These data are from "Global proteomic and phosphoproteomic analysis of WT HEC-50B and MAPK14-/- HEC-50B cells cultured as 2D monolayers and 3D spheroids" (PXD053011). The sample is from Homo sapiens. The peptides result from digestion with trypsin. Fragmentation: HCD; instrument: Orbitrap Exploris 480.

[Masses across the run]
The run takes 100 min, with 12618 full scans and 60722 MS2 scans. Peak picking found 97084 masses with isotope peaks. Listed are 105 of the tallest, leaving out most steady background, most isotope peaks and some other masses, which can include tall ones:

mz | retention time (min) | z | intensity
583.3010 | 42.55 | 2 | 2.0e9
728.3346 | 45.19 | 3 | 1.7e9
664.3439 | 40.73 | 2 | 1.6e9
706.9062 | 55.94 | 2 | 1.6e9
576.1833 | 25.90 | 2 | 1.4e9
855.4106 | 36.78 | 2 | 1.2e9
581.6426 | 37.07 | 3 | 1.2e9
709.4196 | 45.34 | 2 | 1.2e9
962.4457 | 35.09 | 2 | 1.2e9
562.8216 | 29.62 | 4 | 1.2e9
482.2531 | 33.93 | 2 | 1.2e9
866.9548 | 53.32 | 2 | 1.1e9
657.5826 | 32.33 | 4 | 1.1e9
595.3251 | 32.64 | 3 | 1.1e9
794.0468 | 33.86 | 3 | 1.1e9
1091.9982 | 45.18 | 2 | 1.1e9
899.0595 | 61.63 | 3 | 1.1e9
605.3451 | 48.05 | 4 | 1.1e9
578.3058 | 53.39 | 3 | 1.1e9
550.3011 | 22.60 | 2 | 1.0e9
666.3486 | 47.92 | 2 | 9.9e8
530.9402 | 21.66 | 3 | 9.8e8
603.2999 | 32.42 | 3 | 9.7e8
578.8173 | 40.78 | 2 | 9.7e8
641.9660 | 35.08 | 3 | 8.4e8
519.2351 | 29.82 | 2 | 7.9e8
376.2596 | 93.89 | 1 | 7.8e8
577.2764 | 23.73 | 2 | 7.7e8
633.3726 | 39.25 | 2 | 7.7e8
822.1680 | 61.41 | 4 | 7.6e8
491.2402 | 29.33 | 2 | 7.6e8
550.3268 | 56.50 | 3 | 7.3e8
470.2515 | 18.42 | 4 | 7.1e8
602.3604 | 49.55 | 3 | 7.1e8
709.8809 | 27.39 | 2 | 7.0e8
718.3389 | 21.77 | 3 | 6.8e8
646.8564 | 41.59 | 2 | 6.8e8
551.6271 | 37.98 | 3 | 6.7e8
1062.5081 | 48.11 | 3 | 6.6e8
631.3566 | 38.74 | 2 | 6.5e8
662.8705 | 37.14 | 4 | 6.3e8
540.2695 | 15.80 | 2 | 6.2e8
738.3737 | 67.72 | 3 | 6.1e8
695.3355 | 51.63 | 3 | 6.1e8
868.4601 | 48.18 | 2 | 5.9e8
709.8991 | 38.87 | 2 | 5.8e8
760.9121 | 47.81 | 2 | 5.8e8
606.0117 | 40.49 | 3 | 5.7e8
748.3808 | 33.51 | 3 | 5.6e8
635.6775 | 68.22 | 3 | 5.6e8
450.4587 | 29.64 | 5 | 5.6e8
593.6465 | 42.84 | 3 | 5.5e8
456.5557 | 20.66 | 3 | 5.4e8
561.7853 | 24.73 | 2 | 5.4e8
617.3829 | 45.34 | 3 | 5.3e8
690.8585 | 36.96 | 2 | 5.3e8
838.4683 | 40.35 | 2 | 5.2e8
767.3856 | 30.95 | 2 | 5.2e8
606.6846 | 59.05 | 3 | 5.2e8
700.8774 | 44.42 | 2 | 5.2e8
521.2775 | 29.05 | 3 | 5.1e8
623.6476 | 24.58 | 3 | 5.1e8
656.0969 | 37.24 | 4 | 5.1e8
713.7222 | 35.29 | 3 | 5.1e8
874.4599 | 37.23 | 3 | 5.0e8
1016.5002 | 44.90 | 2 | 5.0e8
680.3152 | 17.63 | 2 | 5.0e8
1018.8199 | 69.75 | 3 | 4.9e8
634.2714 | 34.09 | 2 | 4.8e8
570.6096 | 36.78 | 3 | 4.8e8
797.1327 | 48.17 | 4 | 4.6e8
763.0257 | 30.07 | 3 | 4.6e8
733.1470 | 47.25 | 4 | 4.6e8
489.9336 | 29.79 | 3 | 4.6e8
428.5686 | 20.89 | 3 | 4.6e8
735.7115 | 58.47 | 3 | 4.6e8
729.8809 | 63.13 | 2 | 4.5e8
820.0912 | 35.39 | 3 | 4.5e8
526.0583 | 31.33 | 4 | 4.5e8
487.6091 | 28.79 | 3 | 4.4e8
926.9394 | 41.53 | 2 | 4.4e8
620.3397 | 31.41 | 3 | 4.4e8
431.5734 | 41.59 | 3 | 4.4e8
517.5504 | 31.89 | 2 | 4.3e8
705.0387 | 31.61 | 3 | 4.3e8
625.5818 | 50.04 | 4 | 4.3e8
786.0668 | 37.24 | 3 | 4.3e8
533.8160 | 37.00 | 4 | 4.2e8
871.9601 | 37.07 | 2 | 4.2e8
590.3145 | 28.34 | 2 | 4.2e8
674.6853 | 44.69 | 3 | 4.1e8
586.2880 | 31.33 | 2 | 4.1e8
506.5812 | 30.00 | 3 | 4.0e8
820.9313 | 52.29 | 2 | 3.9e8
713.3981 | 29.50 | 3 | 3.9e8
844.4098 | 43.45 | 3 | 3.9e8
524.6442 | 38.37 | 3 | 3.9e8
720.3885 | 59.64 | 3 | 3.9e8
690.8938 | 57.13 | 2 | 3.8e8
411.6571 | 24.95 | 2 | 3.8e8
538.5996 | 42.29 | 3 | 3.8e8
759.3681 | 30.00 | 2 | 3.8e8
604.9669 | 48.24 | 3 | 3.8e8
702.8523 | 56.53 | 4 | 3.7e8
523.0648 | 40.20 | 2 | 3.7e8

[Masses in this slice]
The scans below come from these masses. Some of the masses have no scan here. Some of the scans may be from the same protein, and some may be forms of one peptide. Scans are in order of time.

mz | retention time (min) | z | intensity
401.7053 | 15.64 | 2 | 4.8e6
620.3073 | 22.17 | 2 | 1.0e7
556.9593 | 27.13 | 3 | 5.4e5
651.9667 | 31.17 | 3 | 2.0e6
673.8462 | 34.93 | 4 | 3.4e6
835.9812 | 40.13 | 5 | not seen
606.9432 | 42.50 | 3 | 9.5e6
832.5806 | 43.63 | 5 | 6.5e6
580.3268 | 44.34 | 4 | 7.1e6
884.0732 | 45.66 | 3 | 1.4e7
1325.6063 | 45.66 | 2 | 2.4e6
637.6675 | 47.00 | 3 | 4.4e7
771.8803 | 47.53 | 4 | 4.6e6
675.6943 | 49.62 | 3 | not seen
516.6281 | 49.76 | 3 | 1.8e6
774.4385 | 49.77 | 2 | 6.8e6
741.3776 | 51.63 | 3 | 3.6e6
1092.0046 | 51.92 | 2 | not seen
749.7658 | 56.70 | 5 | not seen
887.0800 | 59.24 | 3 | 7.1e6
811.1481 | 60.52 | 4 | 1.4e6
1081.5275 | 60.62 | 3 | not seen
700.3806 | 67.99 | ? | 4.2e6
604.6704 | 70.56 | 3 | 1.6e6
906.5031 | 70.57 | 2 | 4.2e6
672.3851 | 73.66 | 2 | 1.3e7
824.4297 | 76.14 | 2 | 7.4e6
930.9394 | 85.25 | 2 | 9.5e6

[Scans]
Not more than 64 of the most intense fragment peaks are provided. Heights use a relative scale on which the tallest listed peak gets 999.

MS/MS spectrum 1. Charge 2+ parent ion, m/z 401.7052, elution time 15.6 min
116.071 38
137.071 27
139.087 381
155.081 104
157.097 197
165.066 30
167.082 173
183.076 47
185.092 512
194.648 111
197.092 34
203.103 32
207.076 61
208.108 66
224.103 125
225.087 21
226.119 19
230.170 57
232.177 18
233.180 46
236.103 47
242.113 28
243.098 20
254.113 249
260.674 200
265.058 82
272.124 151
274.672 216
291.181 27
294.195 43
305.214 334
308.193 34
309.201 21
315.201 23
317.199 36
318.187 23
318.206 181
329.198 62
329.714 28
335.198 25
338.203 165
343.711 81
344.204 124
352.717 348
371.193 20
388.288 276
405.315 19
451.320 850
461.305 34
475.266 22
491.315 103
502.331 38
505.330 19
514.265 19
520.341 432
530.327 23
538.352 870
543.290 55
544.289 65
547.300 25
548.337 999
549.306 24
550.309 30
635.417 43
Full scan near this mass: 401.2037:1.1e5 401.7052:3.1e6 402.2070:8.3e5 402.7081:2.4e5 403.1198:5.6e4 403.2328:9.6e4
Annotation: no assignments
Rank 1: unassigned

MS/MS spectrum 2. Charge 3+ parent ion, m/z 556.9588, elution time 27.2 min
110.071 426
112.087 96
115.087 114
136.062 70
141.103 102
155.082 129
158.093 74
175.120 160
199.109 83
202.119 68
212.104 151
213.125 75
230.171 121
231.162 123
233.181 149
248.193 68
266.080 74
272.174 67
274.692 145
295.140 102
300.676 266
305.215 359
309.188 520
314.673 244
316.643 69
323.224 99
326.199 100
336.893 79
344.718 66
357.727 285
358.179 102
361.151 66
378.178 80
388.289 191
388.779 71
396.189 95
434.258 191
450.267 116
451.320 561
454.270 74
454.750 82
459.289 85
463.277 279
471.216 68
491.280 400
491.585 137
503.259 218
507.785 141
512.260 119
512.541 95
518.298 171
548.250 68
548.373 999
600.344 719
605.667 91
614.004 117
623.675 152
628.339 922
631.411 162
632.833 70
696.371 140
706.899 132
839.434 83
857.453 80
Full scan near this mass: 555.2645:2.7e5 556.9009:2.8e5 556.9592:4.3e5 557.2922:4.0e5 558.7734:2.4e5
Annotation:
- 451.320: y1 +K[TMTpro]
- 548.373: y2 +P
- 274.692: y2²⁺
- 434.258: b1 +[TMTpro]-E
- 491.280: b2 +G
- 628.339: b3 +H
- 314.673: b3²⁺
- 839.434: b6 +PGG
- 631.411: y3-H3PO4
- 512.260: b8-H3PO4²⁺
- 600.344: a3
- 155.082: PG internal
- 212.104: PGG internal
- 110.071: immonium H
- 305.215: whole tag
Rank 1: [TMTpro]-EGHPGGTT[Phospho]PK[TMTpro]
Estimated confidence: more likely than not
Protein: Isoform 3 of Ligand-dependent corepressor (LCOR, Q96JN0-3), if the peptide is right

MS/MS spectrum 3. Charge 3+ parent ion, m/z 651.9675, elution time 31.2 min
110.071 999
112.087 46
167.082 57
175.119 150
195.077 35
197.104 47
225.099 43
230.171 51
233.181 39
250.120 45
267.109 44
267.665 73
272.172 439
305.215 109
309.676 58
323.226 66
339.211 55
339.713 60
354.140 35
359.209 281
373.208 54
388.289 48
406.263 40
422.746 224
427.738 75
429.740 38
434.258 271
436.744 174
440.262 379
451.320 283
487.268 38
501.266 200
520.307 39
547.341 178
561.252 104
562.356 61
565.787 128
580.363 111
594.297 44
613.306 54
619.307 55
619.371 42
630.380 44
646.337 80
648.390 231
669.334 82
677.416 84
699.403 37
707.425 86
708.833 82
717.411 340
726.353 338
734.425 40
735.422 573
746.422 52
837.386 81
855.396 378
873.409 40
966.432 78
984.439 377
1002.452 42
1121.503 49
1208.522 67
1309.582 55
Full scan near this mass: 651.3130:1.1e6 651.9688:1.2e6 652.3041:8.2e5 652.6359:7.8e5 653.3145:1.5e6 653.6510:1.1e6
Annotation:
- 175.119: y1 +R
- 272.172: y2 +P
- 434.258: b1 +[TMTpro]-E
- 547.341: b2 +I
- 648.390: b3 +T
- 735.422: b4 +S
- 436.744: b5²⁺ +H
- 501.266: b6²⁺ +E
- 565.787: b7²⁺ +E
- 594.297: b8²⁺ +G
- 708.833: b11²⁺ +GGD
- 440.262: y4-H3PO4
- 669.334: y7-H3PO4
- 726.353: y8-H3PO4
- 855.396: y9-H3PO4
- 984.439: y10-H3PO4
- 1121.503: y11-H3PO4
- 561.252: y11-H3PO4²⁺
- 1208.522: y12-H3PO4
- 1309.582: y13-H3PO4
- 630.380: b3-H2O
- 717.411: b4-H2O
- 427.738: b5-H2O²⁺
- 406.263: a1
- 707.425: a4
- 619.307: precursor-H3PO4³⁺
- 197.104: SH-CO internal
- 225.099: SH internal
- 267.109: HE internal
- 354.140: SHE internal
- 110.071: immonium H
- 112.087: immonium R-NH3
- 305.215: whole tag
Rank 1: [TMTpro]-EITSHEEGGGDVS[Phospho]PR
Estimated confidence: almost certain
Protein: Isoform 3 of Ligand-dependent corepressor (LCOR, Q96JN0-3)

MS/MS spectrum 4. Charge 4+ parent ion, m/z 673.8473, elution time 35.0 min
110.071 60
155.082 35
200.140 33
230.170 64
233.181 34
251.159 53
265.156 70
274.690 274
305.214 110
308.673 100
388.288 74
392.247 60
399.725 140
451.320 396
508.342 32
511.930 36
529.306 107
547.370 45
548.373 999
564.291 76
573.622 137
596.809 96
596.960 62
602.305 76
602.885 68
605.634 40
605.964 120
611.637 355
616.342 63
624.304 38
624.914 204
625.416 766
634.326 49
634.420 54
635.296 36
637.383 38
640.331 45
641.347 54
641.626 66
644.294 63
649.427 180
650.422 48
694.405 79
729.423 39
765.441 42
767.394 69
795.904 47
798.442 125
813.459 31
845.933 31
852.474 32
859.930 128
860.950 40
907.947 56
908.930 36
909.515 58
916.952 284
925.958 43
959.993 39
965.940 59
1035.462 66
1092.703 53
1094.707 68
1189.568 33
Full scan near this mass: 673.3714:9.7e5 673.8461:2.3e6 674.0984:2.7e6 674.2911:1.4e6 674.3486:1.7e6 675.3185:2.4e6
Annotation:
- 451.320: y1 +K[TMTpro]
- 548.373: y2 +P
- 274.690: y2²⁺
- 649.427: y3 +T
- 392.247: b1 +[TMTpro]-S
- 529.306: b2 +H
- 265.156: b2²⁺
- 616.342: b3 +S
- 308.673: b3²⁺
- 729.423: b4 +L
- 965.940: b14²⁺
- 644.294: b14³⁺
- 798.442: b5-H3PO4
- 399.725: b5-H3PO4²⁺
- 767.394: b11-H3PO4²⁺
- 795.904: b12-H3PO4²⁺
- 859.930: b13-H3PO4²⁺
- 916.952: b14-H3PO4²⁺
- 110.071: immonium H
- 305.214: whole tag
Rank 1: [TMTpro]-SHSLS[Phospho]PTHREDGQNITPK[TMTpro]
Estimated confidence: almost certain
Protein: Centrosomal protein of 112 kDa (CEP112, Q8N8E3)

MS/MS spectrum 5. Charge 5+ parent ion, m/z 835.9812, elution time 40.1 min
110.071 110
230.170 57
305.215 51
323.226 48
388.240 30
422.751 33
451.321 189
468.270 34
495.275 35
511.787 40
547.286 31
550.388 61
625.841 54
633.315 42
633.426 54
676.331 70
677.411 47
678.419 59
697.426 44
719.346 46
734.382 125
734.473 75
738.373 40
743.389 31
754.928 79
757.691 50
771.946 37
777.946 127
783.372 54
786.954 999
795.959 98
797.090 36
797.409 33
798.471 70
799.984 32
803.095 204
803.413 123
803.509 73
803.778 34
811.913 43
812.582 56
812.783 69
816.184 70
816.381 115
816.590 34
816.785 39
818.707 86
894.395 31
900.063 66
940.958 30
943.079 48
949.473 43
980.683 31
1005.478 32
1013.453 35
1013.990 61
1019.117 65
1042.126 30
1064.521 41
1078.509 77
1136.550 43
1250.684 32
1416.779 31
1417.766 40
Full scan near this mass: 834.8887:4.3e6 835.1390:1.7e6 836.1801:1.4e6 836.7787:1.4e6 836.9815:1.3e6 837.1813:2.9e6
Annotation:
- 451.321: y1 +K[TMTpro]
- 550.388: y2 +V
- 697.426: y3 +M[Oxidation]
- 798.471: y4 +T
- 468.270: y5²⁺ +H
- 511.787: y6²⁺ +S
- 1250.684: y8 +LD
- 625.841: y8²⁺
- 547.286: b10³⁺
- 949.473: b12²⁺ +EE
- 633.315: b12³⁺
- 1013.990: b13²⁺ +E
- 676.331: b13³⁺
- 1078.509: b14²⁺ +E
- 719.346: b14³⁺
- 633.426: y3-CH4SO
- 734.473: y4-CH4SO
- 811.913: b10-NH3²⁺
- 940.958: b12-NH3²⁺
- 1005.478: b13-NH3²⁺
- 816.184: precursor-H3PO4⁵⁺
- 110.071: immonium H
- 305.215: whole tag
- 816.381: precursor-H3PO4⁵⁺ M+1
Rank 1: [TMTpro]-RHEEQQRELEEEEENS[Phospho]DEDELDSHTM[Oxidation]VK[TMTpro] selected as M+1
Estimated confidence: highly likely
Protein: Serine/threonine-protein kinase 3 (STK3, Q13188)

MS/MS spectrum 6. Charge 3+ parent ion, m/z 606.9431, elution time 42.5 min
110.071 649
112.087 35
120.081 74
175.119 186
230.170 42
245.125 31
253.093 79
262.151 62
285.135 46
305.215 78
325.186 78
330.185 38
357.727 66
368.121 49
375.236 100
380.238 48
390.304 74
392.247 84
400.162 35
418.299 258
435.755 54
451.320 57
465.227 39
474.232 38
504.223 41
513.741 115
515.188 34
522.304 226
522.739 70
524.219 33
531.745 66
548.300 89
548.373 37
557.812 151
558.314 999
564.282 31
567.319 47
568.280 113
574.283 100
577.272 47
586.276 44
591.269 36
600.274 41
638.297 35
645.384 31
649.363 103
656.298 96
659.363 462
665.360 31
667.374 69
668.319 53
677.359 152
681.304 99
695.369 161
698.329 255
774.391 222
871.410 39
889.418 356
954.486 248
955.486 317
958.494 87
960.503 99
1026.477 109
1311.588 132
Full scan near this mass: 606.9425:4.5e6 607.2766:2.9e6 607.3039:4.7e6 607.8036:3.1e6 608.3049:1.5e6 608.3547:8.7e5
Annotation:
- 175.119: y1 +R
- 262.151: y2 +S
- 375.236: y3 +L
- 522.304: y4 +F
- 659.363: y5 +H
- 330.185: y5²⁺
- 774.391: y6 +D
- 889.418: y7 +D
- 1026.477: y8 +H
- 513.741: y8²⁺
- 392.247: b1 +[TMTpro]-S
- 245.125: y2-NH3
- 871.410: y7-H2O
- 548.300: b3-H3PO4
- 695.369: b4-H3PO4
- 474.232: b6-H3PO4²⁺
- 531.745: b7-H3PO4²⁺
- 600.274: b8-H3PO4²⁺
- 574.283: precursor-H3PO4³⁺
- 253.093: HD internal
- 285.135: FH internal
- 368.121: HDD internal
- 400.162: FHD internal
- 515.188: FHDD internal
- 110.071: immonium H
- 112.087: immonium R-NH3
- 120.081: immonium F
- 305.215: whole tag
Rank 1: [TMTpro]-SS[Phospho]SFHDDHFLSR
Estimated confidence: about even
Not ruled out: [TMTpro]-SSS[Phospho]FHDDHFLSR - about even
The fragments leave the site open.
Protein: Centrosomal protein of 112 kDa (CEP112, Q8N8E3)

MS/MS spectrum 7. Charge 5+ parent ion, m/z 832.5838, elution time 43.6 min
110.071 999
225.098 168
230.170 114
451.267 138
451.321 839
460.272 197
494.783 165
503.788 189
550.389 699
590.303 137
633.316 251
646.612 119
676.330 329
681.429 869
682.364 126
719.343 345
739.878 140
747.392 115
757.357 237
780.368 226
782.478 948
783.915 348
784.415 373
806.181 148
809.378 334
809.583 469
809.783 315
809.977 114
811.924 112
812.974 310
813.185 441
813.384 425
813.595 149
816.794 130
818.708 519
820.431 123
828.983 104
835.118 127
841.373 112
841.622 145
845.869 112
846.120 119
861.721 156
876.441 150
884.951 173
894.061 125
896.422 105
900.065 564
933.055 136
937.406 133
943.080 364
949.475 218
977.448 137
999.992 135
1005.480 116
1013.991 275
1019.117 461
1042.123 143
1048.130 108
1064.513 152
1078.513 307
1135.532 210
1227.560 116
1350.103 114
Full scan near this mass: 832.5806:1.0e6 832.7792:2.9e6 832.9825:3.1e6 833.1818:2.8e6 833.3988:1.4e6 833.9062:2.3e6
Annotation:
- 451.321: y1 +K[TMTpro]
- 550.389: y2 +V
- 681.429: y3 +M
- 782.478: y4 +T
- 460.272: y5²⁺ +H
- 503.788: y6²⁺ +S
- 682.364: y9²⁺ +ELD
- 739.878: y10²⁺ +D
- 820.431: b10²⁺
- 884.951: b11²⁺ +E
- 590.303: b11³⁺
- 949.475: b12²⁺ +E
- 633.316: b12³⁺
- 1013.991: b13²⁺ +E
- 676.330: b13³⁺
- 1078.513: b14²⁺ +E
- 719.343: b14³⁺
- 1135.532: b15²⁺ +N
- 757.357: b15³⁺
- 451.267: y5-H2O²⁺
- 494.783: y6-H2O²⁺
- 896.422: y13-H3PO4²⁺
- 747.392: b9-NH3²⁺
- 876.441: b11-NH3²⁺
- 1005.480: b13-NH3²⁺
- 1227.560: b17-H3PO4²⁺
- 828.983: precursor-H2O⁵⁺
- 225.098: SH internal
- 110.071: immonium H
Rank 1: [TMTpro]-RHEEQQRELEEEEENS[Phospho]DEDELDSHTMVK[TMTpro]
Estimated confidence: highly likely
Protein: Serine/threonine-protein kinase 3 (STK3, Q13188)

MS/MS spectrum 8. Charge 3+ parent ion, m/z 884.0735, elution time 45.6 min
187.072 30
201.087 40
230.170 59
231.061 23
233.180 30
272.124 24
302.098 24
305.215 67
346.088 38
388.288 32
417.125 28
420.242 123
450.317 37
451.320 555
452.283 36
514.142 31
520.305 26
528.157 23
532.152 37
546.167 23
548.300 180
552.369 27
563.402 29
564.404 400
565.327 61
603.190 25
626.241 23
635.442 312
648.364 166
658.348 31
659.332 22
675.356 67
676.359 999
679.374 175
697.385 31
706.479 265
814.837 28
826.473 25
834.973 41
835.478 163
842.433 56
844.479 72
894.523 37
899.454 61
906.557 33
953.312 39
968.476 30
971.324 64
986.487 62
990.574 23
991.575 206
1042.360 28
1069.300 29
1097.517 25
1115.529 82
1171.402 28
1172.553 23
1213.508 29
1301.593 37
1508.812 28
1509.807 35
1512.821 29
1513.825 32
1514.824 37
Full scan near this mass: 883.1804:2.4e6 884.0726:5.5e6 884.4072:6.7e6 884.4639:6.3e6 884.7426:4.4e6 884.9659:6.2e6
Annotation:
- 451.320: y1 +K[TMTpro]
- 564.404: y2 +L
- 635.442: y3 +A
- 706.479: y4 +A
- 906.557: y6 +AE
- 420.242: b1 +[TMTpro]-D
- 548.300: b2 +Q
- 676.359: b3 +Q
- 1213.508: b8
- 658.348: b3-H2O
- 659.332: b3-NH3
- 842.433: b5-H3PO4
- 899.454: b6-H3PO4
- 986.487: b7-H3PO4
- 1115.529: b8-H3PO4
- 1172.553: b9-H3PO4
- 1301.593: b10-H3PO4
- 520.305: a2
- 648.364: a3
- 187.072: EG internal
- 201.087: AE internal
- 231.061: DD internal
- 272.124: AEA internal
- 302.098: GED internal
- 346.088: DDD internal
- 417.125: GEDD internal
- 305.215: whole tag
Rank 1: [TMTpro]-DQQPS[Phospho]GSEGEDDDAEAALK[TMTpro]
Estimated confidence: highly likely
Not ruled out: [TMTpro]-DQQPSGS[Phospho]EGEDDDAEAALK[TMTpro] - less likely
The fragments leave the site open.
Protein: THUMP domain-containing protein 1 (THUMPD1, Q9NXG2)

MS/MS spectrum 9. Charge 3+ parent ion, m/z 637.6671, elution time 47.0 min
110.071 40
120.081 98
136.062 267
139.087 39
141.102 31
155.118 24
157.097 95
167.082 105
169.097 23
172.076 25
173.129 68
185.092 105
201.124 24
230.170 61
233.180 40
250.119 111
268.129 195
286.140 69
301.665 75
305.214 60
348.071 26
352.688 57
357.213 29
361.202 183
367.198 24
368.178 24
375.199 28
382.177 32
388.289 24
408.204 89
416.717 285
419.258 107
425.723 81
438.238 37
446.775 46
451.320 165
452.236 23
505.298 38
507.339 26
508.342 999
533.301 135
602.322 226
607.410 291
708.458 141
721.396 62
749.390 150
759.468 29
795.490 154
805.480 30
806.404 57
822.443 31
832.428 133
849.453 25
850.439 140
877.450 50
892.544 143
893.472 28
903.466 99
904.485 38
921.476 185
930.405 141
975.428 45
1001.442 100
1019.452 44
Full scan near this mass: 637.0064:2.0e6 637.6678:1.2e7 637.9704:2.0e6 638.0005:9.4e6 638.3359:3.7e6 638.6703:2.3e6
Annotation:
- 451.320: y1 +K[TMTpro]
- 508.342: y2 +G
- 607.410: y3 +V
- 708.458: y4 +T
- 795.490: y5 +S
- 892.544: y6 +P
- 446.775: y6²⁺
- 419.258: b1 +[TMTpro]-N
- 533.301: b2 +N
- 1019.452: b6
- 602.322: b3-H3PO4
- 749.390: b4-H3PO4
- 850.439: b5-H3PO4
- 930.405: b5-H2O
- 921.476: b6-H3PO4
- 1001.442: b6-H2O
- 141.102: AP-CO internal
- 157.097: VG internal
- 167.082: PS-H2O internal
- 169.097: AP internal
- 173.129: TV-CO internal
- 185.092: PS internal
- 201.124: TV internal
- 268.129: PST-H2O internal
- 286.140: PST internal
- 120.081: immonium F
- 305.214: whole tag
Rank 1: [TMTpro]-NNS[Phospho]FTAPSTVGK[TMTpro]
Estimated confidence: almost certain
Protein: Poly(A)-specific ribonuclease PARN (PARN, O95453)

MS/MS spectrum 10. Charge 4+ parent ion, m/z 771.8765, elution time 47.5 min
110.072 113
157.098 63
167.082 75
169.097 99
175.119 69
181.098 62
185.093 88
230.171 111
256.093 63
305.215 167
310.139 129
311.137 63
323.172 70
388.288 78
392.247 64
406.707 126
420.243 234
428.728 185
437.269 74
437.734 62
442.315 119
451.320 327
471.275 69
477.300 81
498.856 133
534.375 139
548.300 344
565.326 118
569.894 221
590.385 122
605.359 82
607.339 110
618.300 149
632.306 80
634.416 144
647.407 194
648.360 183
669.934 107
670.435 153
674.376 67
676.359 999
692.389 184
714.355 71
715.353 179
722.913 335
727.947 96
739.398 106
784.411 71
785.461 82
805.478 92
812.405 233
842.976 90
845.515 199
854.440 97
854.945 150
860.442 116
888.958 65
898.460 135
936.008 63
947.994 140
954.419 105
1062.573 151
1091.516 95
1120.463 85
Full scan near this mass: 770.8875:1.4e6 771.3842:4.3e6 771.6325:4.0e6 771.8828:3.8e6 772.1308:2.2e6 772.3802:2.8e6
Annotation:
- 451.320: y1 +K[TMTpro]
- 442.315: y2²⁺ +K[TMTpro]
- 498.856: y3²⁺ +L
- 534.375: y4²⁺ +A
- 569.894: y5²⁺ +A
- 634.416: y6²⁺ +E
- 669.934: y7²⁺ +A
- 420.243: b1 +[TMTpro]-D
- 548.300: b2 +Q
- 676.359: b3 +Q
- 860.442: b5 +PS
- 392.247: a1
- 648.360: a3
- 305.215: whole tag
- 670.435: y7²⁺ M+1
Rank 1: [TMTpro]-DQQPSGS[Phospho]EGEDDDAEAALK[TMTpro]K[TMTpro] selected as M+2
Estimated confidence: more likely than not
Not ruled out: [TMTpro]-DQQPS[Phospho]GSEGEDDDAEAALK[TMTpro]K[TMTpro] selected as M+2 - less likely
The fragments leave the site open.
Protein: THUMP domain-containing protein 1 (THUMPD1, Q9NXG2)

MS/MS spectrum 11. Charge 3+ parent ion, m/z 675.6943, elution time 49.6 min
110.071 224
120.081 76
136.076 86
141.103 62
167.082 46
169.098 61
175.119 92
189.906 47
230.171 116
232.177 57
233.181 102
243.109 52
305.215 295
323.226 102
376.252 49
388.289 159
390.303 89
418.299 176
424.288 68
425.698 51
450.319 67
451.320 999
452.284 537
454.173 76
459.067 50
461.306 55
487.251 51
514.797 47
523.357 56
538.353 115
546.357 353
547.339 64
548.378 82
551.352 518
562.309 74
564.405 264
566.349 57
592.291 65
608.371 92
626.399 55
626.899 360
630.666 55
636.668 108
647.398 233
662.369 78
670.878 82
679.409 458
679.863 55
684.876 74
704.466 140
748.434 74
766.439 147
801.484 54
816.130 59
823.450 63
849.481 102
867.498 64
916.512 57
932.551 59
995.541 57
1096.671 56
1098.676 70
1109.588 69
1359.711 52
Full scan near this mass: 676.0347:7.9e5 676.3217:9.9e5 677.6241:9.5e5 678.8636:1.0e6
Annotation:
- 451.320: y1 +K[TMTpro]
- 564.405: y2 +L
- 452.284: b1 +[TMTpro]-F
- 551.352: b2 +V
- 679.409: b3 +Q
- 766.439: b4 +S
- 867.498: b5 +T
- 995.541: b6 +Q
- 1109.588: b7 +N
- 704.466: y4-H3PO4
- 932.551: y6-H3PO4
- 748.434: b4-H2O
- 849.481: b5-H2O
- 424.288: a1
- 523.357: a2
- 243.109: QN internal
- 120.081: immonium F
- 305.215: whole tag
Rank 1: [TMTpro]-FVQSTQNNGT[Phospho]LK[TMTpro]
Estimated confidence: almost certain
Protein: Dedicator of cytokinesis protein 10 (DOCK10, Q96BY6)

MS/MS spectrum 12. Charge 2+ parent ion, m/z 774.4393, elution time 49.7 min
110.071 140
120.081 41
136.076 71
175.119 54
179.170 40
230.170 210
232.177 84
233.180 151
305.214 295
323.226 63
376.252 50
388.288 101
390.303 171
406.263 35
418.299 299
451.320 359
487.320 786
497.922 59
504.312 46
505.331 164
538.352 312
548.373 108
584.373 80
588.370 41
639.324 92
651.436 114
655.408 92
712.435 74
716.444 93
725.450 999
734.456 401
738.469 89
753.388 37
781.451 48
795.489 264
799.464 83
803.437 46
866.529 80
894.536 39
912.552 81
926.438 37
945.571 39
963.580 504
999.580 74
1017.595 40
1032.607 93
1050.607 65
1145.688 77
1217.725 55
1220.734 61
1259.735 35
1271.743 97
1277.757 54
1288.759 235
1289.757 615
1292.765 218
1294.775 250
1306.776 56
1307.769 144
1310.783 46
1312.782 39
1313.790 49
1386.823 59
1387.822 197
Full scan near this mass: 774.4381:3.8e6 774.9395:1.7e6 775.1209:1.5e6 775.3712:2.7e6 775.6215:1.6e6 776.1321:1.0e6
Annotation:
- 451.320: y1 +K[TMTpro]
- 538.352: y2 +S
- 651.436: y3 +I
- 738.469: y4 +S
- 795.489: y5 +G
- 866.529: y6 +A
- 963.580: y7 +P
- 418.299: b1 +[TMTpro]-L
- 753.388: b4 +S[Phospho]PA
- 945.571: y7-H2O
- 1032.607: y8-H3PO4
- 487.320: b2-H3PO4
- 584.373: b3-H3PO4
- 655.408: b4-H3PO4
- 712.435: b5-H3PO4
- 799.464: b6-H3PO4
- 912.552: b7-H3PO4
- 999.580: b8-H3PO4
- 390.303: a1
- 725.450: precursor-H3PO4²⁺
- 305.214: whole tag
Rank 1: [TMTpro]-LS[Phospho]PAGSISK[TMTpro]
Estimated confidence: almost certain
Protein: Poly(A)-specific ribonuclease PARN (PARN, O95453)

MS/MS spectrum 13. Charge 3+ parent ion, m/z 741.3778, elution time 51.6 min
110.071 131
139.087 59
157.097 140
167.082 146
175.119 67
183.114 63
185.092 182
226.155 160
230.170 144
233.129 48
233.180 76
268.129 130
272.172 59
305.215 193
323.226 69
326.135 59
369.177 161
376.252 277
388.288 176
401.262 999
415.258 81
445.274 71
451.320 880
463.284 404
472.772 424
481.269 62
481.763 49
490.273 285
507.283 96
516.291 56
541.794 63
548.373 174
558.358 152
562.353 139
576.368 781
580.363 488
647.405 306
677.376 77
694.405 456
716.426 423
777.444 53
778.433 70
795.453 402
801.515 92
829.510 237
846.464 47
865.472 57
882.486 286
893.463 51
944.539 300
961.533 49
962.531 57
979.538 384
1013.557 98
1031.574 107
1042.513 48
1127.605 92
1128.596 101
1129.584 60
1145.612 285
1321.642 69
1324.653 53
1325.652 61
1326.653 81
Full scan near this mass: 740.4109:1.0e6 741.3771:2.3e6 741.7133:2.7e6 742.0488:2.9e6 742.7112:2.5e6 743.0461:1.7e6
Annotation:
- 451.320: y1 +K[TMTpro]
- 580.363: y2 +E
- 694.405: y3 +N
- 795.453: y4 +T
- 882.486: y5 +S
- 979.538: y6 +P
- 490.273: y6²⁺
- 376.252: b1 +[TMTpro]-A
- 463.284: b2 +S
- 576.368: b3 +L
- 647.405: b4 +A
- 1042.513: b7 +S[Phospho]LD
- 562.353: y2-H2O
- 677.376: y3-NH3
- 777.444: y4-H2O
- 778.433: y4-NH3
- 961.533: y6-H2O
- 481.269: y6-H2O²⁺
- 481.763: y6-NH3²⁺
- 445.274: b2-H2O
- 558.358: b3-H2O
- 716.426: b5-H3PO4
- 829.510: b6-H3PO4
- 944.539: b7-H3PO4
- 1031.574: b8-H3PO4
- 1145.612: b9-H3PO4
- 548.373: a3
- 157.097: PS-CO internal
- 167.082: PS-H2O internal
- 185.092: PS internal
- 305.215: whole tag
- 962.531: y6-H2O M+1
Rank 1: [TMTpro]-ASLAS[Phospho]LDSNPSTNEK[TMTpro]
Estimated confidence: almost certain
Protein: Dedicator of cytokinesis protein 10 (DOCK10, Q96BY6)

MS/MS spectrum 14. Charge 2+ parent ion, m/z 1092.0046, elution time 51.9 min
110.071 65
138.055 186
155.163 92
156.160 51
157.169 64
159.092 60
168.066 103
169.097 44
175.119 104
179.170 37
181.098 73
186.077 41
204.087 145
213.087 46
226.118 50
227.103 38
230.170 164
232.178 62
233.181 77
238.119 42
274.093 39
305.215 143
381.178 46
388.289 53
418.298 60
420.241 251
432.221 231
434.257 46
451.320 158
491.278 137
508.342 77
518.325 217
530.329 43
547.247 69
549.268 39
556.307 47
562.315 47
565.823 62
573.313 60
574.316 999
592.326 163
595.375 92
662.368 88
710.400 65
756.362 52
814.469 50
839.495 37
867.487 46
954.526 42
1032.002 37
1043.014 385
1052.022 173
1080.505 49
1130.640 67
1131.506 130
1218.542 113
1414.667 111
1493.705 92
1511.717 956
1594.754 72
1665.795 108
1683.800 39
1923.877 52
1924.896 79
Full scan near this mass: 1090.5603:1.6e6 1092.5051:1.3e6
Annotation:
- 175.119: y1 +R
- 432.221: y3 +QE
- 547.247: y4 +D
- 1131.506: y9
- 1218.542: y10 +S
- 1414.667: y12 +PV
- 1511.717: y13 +P
- 756.362: y13²⁺
- 420.241: b1 +[TMTpro]-D
- 491.278: b2 +A
- 1493.705: y13-H2O
- 1594.754: y14-H3PO4
- 1665.795: y15-H3PO4
- 574.316: b3-H3PO4
- 867.487: b6-H3PO4
- 954.526: b7-H3PO4
- 1043.014: precursor-H3PO4²⁺
- 305.215: whole tag
Rank 1: [TMTpro]-DAT[Phospho]PPVSPINMEDQER
Estimated confidence: almost certain
Protein: Transcription factor JunB (JUNB, P17275)

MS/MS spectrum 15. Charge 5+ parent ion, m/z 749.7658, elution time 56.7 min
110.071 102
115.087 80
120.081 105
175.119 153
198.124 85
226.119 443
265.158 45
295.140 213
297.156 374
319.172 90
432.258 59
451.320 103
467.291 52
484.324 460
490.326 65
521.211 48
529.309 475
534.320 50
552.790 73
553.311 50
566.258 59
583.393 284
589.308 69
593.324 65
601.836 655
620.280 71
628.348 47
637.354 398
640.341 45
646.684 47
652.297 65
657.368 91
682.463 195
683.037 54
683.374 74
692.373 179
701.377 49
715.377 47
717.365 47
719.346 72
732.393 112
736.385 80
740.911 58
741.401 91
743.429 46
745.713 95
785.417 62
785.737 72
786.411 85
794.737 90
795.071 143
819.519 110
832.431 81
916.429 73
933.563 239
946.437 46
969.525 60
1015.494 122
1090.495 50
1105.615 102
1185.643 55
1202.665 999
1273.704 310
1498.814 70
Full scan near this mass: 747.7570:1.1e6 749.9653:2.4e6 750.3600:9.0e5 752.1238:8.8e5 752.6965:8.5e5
Annotation:
- 175.119: y1 +R
- 319.172: y3 +GS
- 432.258: y4 +L
- 529.309: y5 +P
- 265.158: y5²⁺
- 657.368: y6 +Q
- 786.411: y7 +E
- 946.437: y8 +C[Carbamidomethyl]
- 1090.495: y10 +SG
- 490.326: b3²⁺ +[TMTpro]-K[TMTpro]LE
- 743.429: b8²⁺
- 969.525: b11²⁺ +WHE
- 646.684: b11³⁺
- 692.373: b12³⁺ +H
- 745.713: b13³⁺ +C[Carbamidomethyl]
- 794.737: b14³⁺ +F
- 832.431: b15³⁺ +L
- 640.341: y6-NH3
- 110.071: immonium H
- 120.081: immonium F
- 795.071: b14³⁺ M+1
Rank 1: [TMTpro]-K[TMTpro]LEYGGQTWHEHC[Carbamidomethyl]FLC[Carbamidomethyl]SGC[Carbamidomethyl]EQPLGSR
Estimated confidence: almost certain
Protein: Four and a half LIM domains protein 3 (FHL3, Q13643)

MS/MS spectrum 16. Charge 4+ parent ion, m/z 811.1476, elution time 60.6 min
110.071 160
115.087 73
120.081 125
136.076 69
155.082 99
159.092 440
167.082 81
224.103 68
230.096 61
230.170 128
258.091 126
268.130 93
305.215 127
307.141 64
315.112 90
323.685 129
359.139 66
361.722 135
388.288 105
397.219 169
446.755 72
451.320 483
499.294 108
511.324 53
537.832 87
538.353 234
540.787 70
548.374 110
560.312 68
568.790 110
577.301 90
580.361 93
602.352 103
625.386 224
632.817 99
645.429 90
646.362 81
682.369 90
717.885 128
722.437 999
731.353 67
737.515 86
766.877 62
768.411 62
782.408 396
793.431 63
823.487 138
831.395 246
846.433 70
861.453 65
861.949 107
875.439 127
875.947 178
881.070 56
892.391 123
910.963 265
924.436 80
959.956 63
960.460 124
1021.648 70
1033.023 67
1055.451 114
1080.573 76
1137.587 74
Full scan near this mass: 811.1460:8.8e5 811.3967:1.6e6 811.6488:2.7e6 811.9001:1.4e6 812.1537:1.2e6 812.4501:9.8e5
Annotation:
- 451.320: y1 +K[TMTpro]
- 538.353: y2 +S
- 625.386: y3 +S
- 722.437: y4 +P
- 361.722: y4²⁺
- 823.487: y5 +T
- 1080.573: y7 +PC[Carbamidomethyl]
- 540.787: y7²⁺
- 1137.587: y8 +G
- 737.515: b1 +[TMTpro]-K[TMTpro]
- 731.353: b8²⁺
- 766.877: b9²⁺ +A
- 831.395: b10²⁺ +E
- 924.436: b11²⁺ +W
- 959.956: b12²⁺ +A
- 537.832: b6-H3PO4²⁺
- 602.352: b7-H3PO4²⁺
- 682.369: b8-H3PO4²⁺
- 717.885: b9-H3PO4²⁺
- 782.408: b10-H3PO4²⁺
- 875.439: b11-H3PO4²⁺
- 910.963: b12-H3PO4²⁺
- 155.082: GP internal
- 230.096: PC[Carbamidomethyl]-CO internal
- 258.091: PC[Carbamidomethyl] internal
- 315.112: GPC[Carbamidomethyl] internal
- 359.139: PC[Carbamidomethyl]T internal
- 159.092: immonium W
- 305.215: whole tag
- 875.947: b11-H3PO4²⁺ M+1
- 960.460: b12²⁺ M+1
Rank 1: [TMTpro]-K[TMTpro]GGPGS[Phospho]EC[Carbamidomethyl]AEWAWGPC[Carbamidomethyl]TPSSK[TMTpro]
Estimated confidence: almost certain
Protein: Midkine (MDK, P21741)

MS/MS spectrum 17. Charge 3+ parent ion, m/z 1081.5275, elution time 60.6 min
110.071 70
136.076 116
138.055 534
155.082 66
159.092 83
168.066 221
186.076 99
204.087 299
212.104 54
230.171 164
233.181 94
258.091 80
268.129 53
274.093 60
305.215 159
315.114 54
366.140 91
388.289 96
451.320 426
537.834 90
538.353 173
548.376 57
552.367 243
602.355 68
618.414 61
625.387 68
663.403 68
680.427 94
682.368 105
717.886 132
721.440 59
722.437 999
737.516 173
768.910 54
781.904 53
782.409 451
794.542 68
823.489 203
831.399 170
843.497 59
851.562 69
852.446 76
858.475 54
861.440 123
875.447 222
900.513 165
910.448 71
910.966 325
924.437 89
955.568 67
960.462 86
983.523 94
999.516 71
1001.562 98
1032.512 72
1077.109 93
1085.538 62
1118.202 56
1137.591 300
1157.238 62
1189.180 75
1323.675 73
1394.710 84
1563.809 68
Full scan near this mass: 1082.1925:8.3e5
Annotation:
- 451.320: y1 +K[TMTpro]
- 538.353: y2 +S
- 625.387: y3 +S
- 722.437: y4 +P
- 823.489: y5 +T
- 983.523: y6 +C[Carbamidomethyl]
- 1137.591: y8 +GP
- 1323.675: y9 +W
- 1394.710: y10 +A
- 737.516: b1 +[TMTpro]-K[TMTpro]
- 794.542: b2 +G
- 851.562: b3 +G
- 831.399: b10²⁺
- 924.437: b11²⁺ +W
- 537.834: b6-H3PO4²⁺
- 602.355: b7-H3PO4²⁺
- 682.368: b8-H3PO4²⁺
- 717.886: b9-H3PO4²⁺
- 1563.809: b10-H3PO4
- 782.409: b10-H3PO4²⁺
- 875.447: b11-H3PO4²⁺
- 910.966: b12-H3PO4²⁺
- 1032.512: b14-H3PO4²⁺
- 155.082: GP internal
- 212.104: GGP internal
- 258.091: PC[Carbamidomethyl] internal
- 315.114: GPC[Carbamidomethyl] internal
- 159.092: immonium W
- 305.215: whole tag
Rank 1: [TMTpro]-K[TMTpro]GGPGS[Phospho]EC[Carbamidomethyl]AEWAWGPC[Carbamidomethyl]TPSSK[TMTpro] selected as M+1
Estimated confidence: almost certain
Protein: Midkine (MDK, P21741)

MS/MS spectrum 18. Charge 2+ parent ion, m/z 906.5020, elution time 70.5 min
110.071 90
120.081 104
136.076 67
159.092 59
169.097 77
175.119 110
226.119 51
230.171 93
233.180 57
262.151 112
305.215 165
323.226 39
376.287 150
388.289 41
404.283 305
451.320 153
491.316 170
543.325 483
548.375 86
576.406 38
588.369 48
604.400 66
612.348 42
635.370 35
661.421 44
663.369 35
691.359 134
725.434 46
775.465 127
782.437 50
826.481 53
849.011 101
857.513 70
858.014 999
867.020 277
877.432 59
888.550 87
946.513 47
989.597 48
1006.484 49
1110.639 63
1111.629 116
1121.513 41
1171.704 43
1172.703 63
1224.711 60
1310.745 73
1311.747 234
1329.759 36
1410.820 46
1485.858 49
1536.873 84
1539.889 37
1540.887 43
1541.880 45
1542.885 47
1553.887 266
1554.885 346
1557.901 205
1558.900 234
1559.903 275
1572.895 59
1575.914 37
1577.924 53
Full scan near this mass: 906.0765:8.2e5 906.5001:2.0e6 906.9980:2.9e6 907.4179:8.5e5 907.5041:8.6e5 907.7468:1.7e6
Annotation:
- 175.119: y1 +R
- 262.151: y2 +S
- 543.325: y5 +PAI
- 404.283: b1 +[TMTpro]-V
- 491.316: b2 +S
- 604.400: b3 +I
- 661.421: b4 +G
- 775.465: b5 +N
- 888.550: b6 +I
- 989.597: b7 +T
- 612.348: y6-H3PO4
- 725.434: y7-H3PO4
- 826.481: y8-H3PO4
- 1310.745: y13-H3PO4
- 1171.704: b9-H3PO4
- 376.287: a1
- 576.406: a3
- 857.513: precursor-H3PO4²⁺
- 305.215: whole tag
Rank 1: [TMTpro]-VSIGNITLS[Phospho]PAISR
Estimated confidence: almost certain
Protein: F-BAR domain only protein 2 (FCHO2, Q0JRZ9)

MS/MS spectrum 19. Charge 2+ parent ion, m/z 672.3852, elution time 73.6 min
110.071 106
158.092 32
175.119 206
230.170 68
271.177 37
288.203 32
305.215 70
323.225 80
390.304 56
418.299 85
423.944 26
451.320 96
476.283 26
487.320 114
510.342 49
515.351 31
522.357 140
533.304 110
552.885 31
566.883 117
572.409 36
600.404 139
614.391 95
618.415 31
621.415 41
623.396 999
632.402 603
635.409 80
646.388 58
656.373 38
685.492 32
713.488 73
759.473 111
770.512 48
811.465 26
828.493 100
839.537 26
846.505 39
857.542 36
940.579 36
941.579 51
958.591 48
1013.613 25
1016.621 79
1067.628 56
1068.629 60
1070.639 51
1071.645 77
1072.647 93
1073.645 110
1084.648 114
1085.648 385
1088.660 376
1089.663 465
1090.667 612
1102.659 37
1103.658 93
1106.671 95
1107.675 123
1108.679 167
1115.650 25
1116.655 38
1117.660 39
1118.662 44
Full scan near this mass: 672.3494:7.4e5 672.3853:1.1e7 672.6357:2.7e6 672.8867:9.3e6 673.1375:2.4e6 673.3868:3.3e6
Annotation:
- 175.119: y1 +R
- 288.203: y2 +L
- 476.283: y4 +ST
- 533.304: y5 +G
- 646.388: y6 +I
- 759.473: y7 +L
- 418.299: b1 +[TMTpro]-L
- 811.465: b4 +S[Phospho]LI
- 158.092: y1-NH3
- 271.177: y2-NH3
- 828.493: y8-H3PO4
- 487.320: b2-H3PO4
- 600.404: b3-H3PO4
- 713.488: b4-H3PO4
- 770.512: b5-H3PO4
- 857.542: b6-H3PO4
- 958.591: b7-H3PO4
- 390.304: a1
- 623.396: precursor-H3PO4²⁺
- 305.215: whole tag
Rank 1: [TMTpro]-LS[Phospho]LIGSTLR
Estimated confidence: almost certain
Protein: Dedicator of cytokinesis protein 10 (DOCK10, Q96BY6)

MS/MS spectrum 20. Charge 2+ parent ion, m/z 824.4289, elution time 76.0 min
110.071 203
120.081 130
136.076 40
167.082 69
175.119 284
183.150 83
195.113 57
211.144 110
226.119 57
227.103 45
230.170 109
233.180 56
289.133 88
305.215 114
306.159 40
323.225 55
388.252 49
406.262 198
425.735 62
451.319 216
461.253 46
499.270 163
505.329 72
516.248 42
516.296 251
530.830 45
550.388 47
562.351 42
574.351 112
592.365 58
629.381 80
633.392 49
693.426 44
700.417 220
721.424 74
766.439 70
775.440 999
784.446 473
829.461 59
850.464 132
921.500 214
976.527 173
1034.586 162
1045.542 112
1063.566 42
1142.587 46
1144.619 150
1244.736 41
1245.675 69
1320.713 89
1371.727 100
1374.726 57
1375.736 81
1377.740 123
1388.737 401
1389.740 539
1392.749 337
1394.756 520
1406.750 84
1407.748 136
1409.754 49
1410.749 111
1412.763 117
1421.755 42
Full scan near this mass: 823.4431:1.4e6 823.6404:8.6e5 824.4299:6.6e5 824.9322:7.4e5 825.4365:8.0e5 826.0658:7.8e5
Annotation:
- 175.119: y1 +R
- 306.159: y2 +M
- 516.296: y4 +PI
- 629.381: y5 +L
- 700.417: y6 +A
- 829.461: y7 +E
- 976.527: y8 +F
- 406.262: b1 +[TMTpro]-T
- 505.329: b2 +V
- 289.133: y2-NH3
- 499.270: y4-NH3
- 1045.542: y9-H3PO4
- 1144.619: y10-H3PO4
- 574.351: b3-H3PO4
- 721.424: b4-H3PO4
- 850.464: b5-H3PO4
- 921.500: b6-H3PO4
- 1034.586: b7-H3PO4
- 775.440: precursor-H3PO4²⁺
- 183.150: LP-CO internal
- 211.144: LP internal
- 120.081: immonium F
- 305.215: whole tag
Rank 1: [TMTpro]-TVS[Phospho]FEALPIMR
Estimated confidence: almost certain
Protein: Serine/threonine-protein phosphatase 6 regulatory ankyrin repeat subunit A (ANKRD28, O15084)

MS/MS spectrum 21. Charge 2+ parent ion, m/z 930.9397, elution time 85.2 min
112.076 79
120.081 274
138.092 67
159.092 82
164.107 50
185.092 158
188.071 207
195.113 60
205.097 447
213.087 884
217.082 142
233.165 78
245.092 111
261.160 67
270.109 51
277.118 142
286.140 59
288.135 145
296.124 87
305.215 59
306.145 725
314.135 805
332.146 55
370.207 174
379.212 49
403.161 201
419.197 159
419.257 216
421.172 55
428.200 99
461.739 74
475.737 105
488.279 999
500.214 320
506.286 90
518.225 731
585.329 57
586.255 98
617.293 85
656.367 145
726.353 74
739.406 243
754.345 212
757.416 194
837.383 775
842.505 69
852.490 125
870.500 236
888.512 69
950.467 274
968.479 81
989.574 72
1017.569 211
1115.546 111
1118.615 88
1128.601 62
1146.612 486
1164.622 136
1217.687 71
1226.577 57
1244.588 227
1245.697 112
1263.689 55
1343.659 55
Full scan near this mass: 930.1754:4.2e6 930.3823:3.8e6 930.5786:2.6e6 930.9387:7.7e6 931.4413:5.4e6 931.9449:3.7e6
Annotation:
- 205.097: y1 +W
- 306.145: y2 +T
- 421.172: y3 +D
- 518.225: y4 +P
- 617.293: y5 +V
- 419.257: b1 +[TMTpro]-N
- 586.255: b2 +S[Phospho]
- 754.345: b4 +PA
- 968.479: b6 +TL
- 1115.546: b7 +F
- 1244.588: b8 +E
- 1343.659: b9 +V
- 288.135: y2-H2O
- 403.161: y3-H2O
- 500.214: y4-H2O
- 488.279: b2-H3PO4
- 585.329: b3-H3PO4
- 656.367: b4-H3PO4
- 757.416: b5-H3PO4
- 837.383: b5-H2O
- 870.500: b6-H3PO4
- 950.467: b6-H2O
- 1017.569: b7-H3PO4
- 1146.612: b8-H3PO4
- 1226.577: b8-H2O
- 726.353: a4
- 185.092: PD-CO internal
- 213.087: PD internal
- 217.082: DT internal
- 233.165: LF-CO internal
- 261.160: LF internal
- 277.118: FE internal
- 296.124: PDT-H2O internal
- 314.135: PDT internal
- 120.081: immonium F
- 159.092: immonium W
- 305.215: whole tag
Rank 1: [TMTpro]-NS[Phospho]PATLFEVPDTW
Estimated confidence: almost certain
Protein: Poly(A)-specific ribonuclease PARN (PARN, O95453)

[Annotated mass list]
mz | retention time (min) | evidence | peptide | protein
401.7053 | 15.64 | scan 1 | unknown | -
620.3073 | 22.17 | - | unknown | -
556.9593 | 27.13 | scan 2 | [TMTpro]-EGHPGGTT[Phospho]PK[TMTpro] (uncertain) | LCOR, if the peptide is right
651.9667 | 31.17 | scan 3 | [TMTpro]-EITSHEEGGGDVS[Phospho]PR | LCOR
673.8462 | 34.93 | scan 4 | [TMTpro]-SHSLS[Phospho]PTHREDGQNITPK[TMTpro] | CEP112
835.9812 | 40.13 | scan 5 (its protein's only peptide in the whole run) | [TMTpro]-RHEEQQRELEEEEENS[Phospho]DEDELDSHTM[Oxidation]VK[TMTpro] selected as M+1 | STK3 (rests on one peptide)
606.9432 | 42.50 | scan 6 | [TMTpro]-SS[Phospho]SFHDDHFLSR (site uncertain) | CEP112
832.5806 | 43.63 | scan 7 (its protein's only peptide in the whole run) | [TMTpro]-RHEEQQRELEEEEENS[Phospho]DEDELDSHTMVK[TMTpro] | STK3 (rests on one peptide)
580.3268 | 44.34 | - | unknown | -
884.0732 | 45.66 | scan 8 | [TMTpro]-DQQPS[Phospho]GSEGEDDDAEAALK[TMTpro] (site uncertain) | THUMPD1
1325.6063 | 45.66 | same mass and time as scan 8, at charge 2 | [TMTpro]-DQQPS[Phospho]GSEGEDDDAEAALK[TMTpro] (site uncertain) | THUMPD1
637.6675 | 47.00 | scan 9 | [TMTpro]-NNS[Phospho]FTAPSTVGK[TMTpro] | PARN
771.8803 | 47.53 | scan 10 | [TMTpro]-DQQPSGS[Phospho]EGEDDDAEAALK[TMTpro]K[TMTpro] selected as M+2 (site uncertain) | THUMPD1
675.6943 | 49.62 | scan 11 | [TMTpro]-FVQSTQNNGT[Phospho]LK[TMTpro] | DOCK10
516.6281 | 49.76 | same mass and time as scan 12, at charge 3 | [TMTpro]-LS[Phospho]PAGSISK[TMTpro] | PARN
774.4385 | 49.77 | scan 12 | [TMTpro]-LS[Phospho]PAGSISK[TMTpro] | PARN
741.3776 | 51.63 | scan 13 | [TMTpro]-ASLAS[Phospho]LDSNPSTNEK[TMTpro] | DOCK10
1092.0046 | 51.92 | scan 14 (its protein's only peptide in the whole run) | [TMTpro]-DAT[Phospho]PPVSPINMEDQER | JUNB (rests on one peptide)
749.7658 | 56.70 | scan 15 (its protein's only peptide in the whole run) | [TMTpro]-K[TMTpro]LEYGGQTWHEHC[Carbamidomethyl]FLC[Carbamidomethyl]SGC[Carbamidomethyl]EQPLGSR | FHL3 (rests on one peptide)
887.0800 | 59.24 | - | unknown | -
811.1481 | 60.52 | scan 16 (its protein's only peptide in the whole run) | [TMTpro]-K[TMTpro]GGPGS[Phospho]EC[Carbamidomethyl]AEWAWGPC[Carbamidomethyl]TPSSK[TMTpro] | MDK (rests on one peptide)
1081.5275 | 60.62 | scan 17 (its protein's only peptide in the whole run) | [TMTpro]-K[TMTpro]GGPGS[Phospho]EC[Carbamidomethyl]AEWAWGPC[Carbamidomethyl]TPSSK[TMTpro] selected as M+1 | MDK (rests on one peptide)
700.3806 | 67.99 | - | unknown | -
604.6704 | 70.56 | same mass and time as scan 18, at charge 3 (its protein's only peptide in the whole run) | [TMTpro]-VSIGNITLS[Phospho]PAISR | FCHO2 (rests on one peptide)
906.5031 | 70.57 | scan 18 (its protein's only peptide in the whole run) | [TMTpro]-VSIGNITLS[Phospho]PAISR | FCHO2 (rests on one peptide)
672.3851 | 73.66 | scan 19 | [TMTpro]-LS[Phospho]LIGSTLR | DOCK10
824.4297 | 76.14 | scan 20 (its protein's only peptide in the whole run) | [TMTpro]-TVS[Phospho]FEALPIMR | ANKRD28 (rests on one peptide)
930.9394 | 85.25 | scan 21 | [TMTpro]-NS[Phospho]PATLFEVPDTW | PARN

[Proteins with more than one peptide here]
- Scans 4 and 6: 2 peptides of Centrosomal protein of 112 kDa (CEP112, Q8N8E3). These scans cover residues 169-186 and 240-251 of its 955 residues.
- Scans 8 and 10: 2 peptides of THUMP domain-containing protein 1 (THUMPD1, Q9NXG2). These scans cover residues 82-101 of its 353 residues.
- Scans 9, 12 and 21: 3 peptides of Poly(A)-specific ribonuclease PARN (PARN, O95453). These scans cover residues 555-566 and 618-639 of its 639 residues.
- Scans 11, 13 and 19: 3 peptides of Dedicator of cytokinesis protein 10 (DOCK10, Q96BY6). These scans cover residues 1288-1302, 1317-1325 and 1397-1408 of its 2186 residues.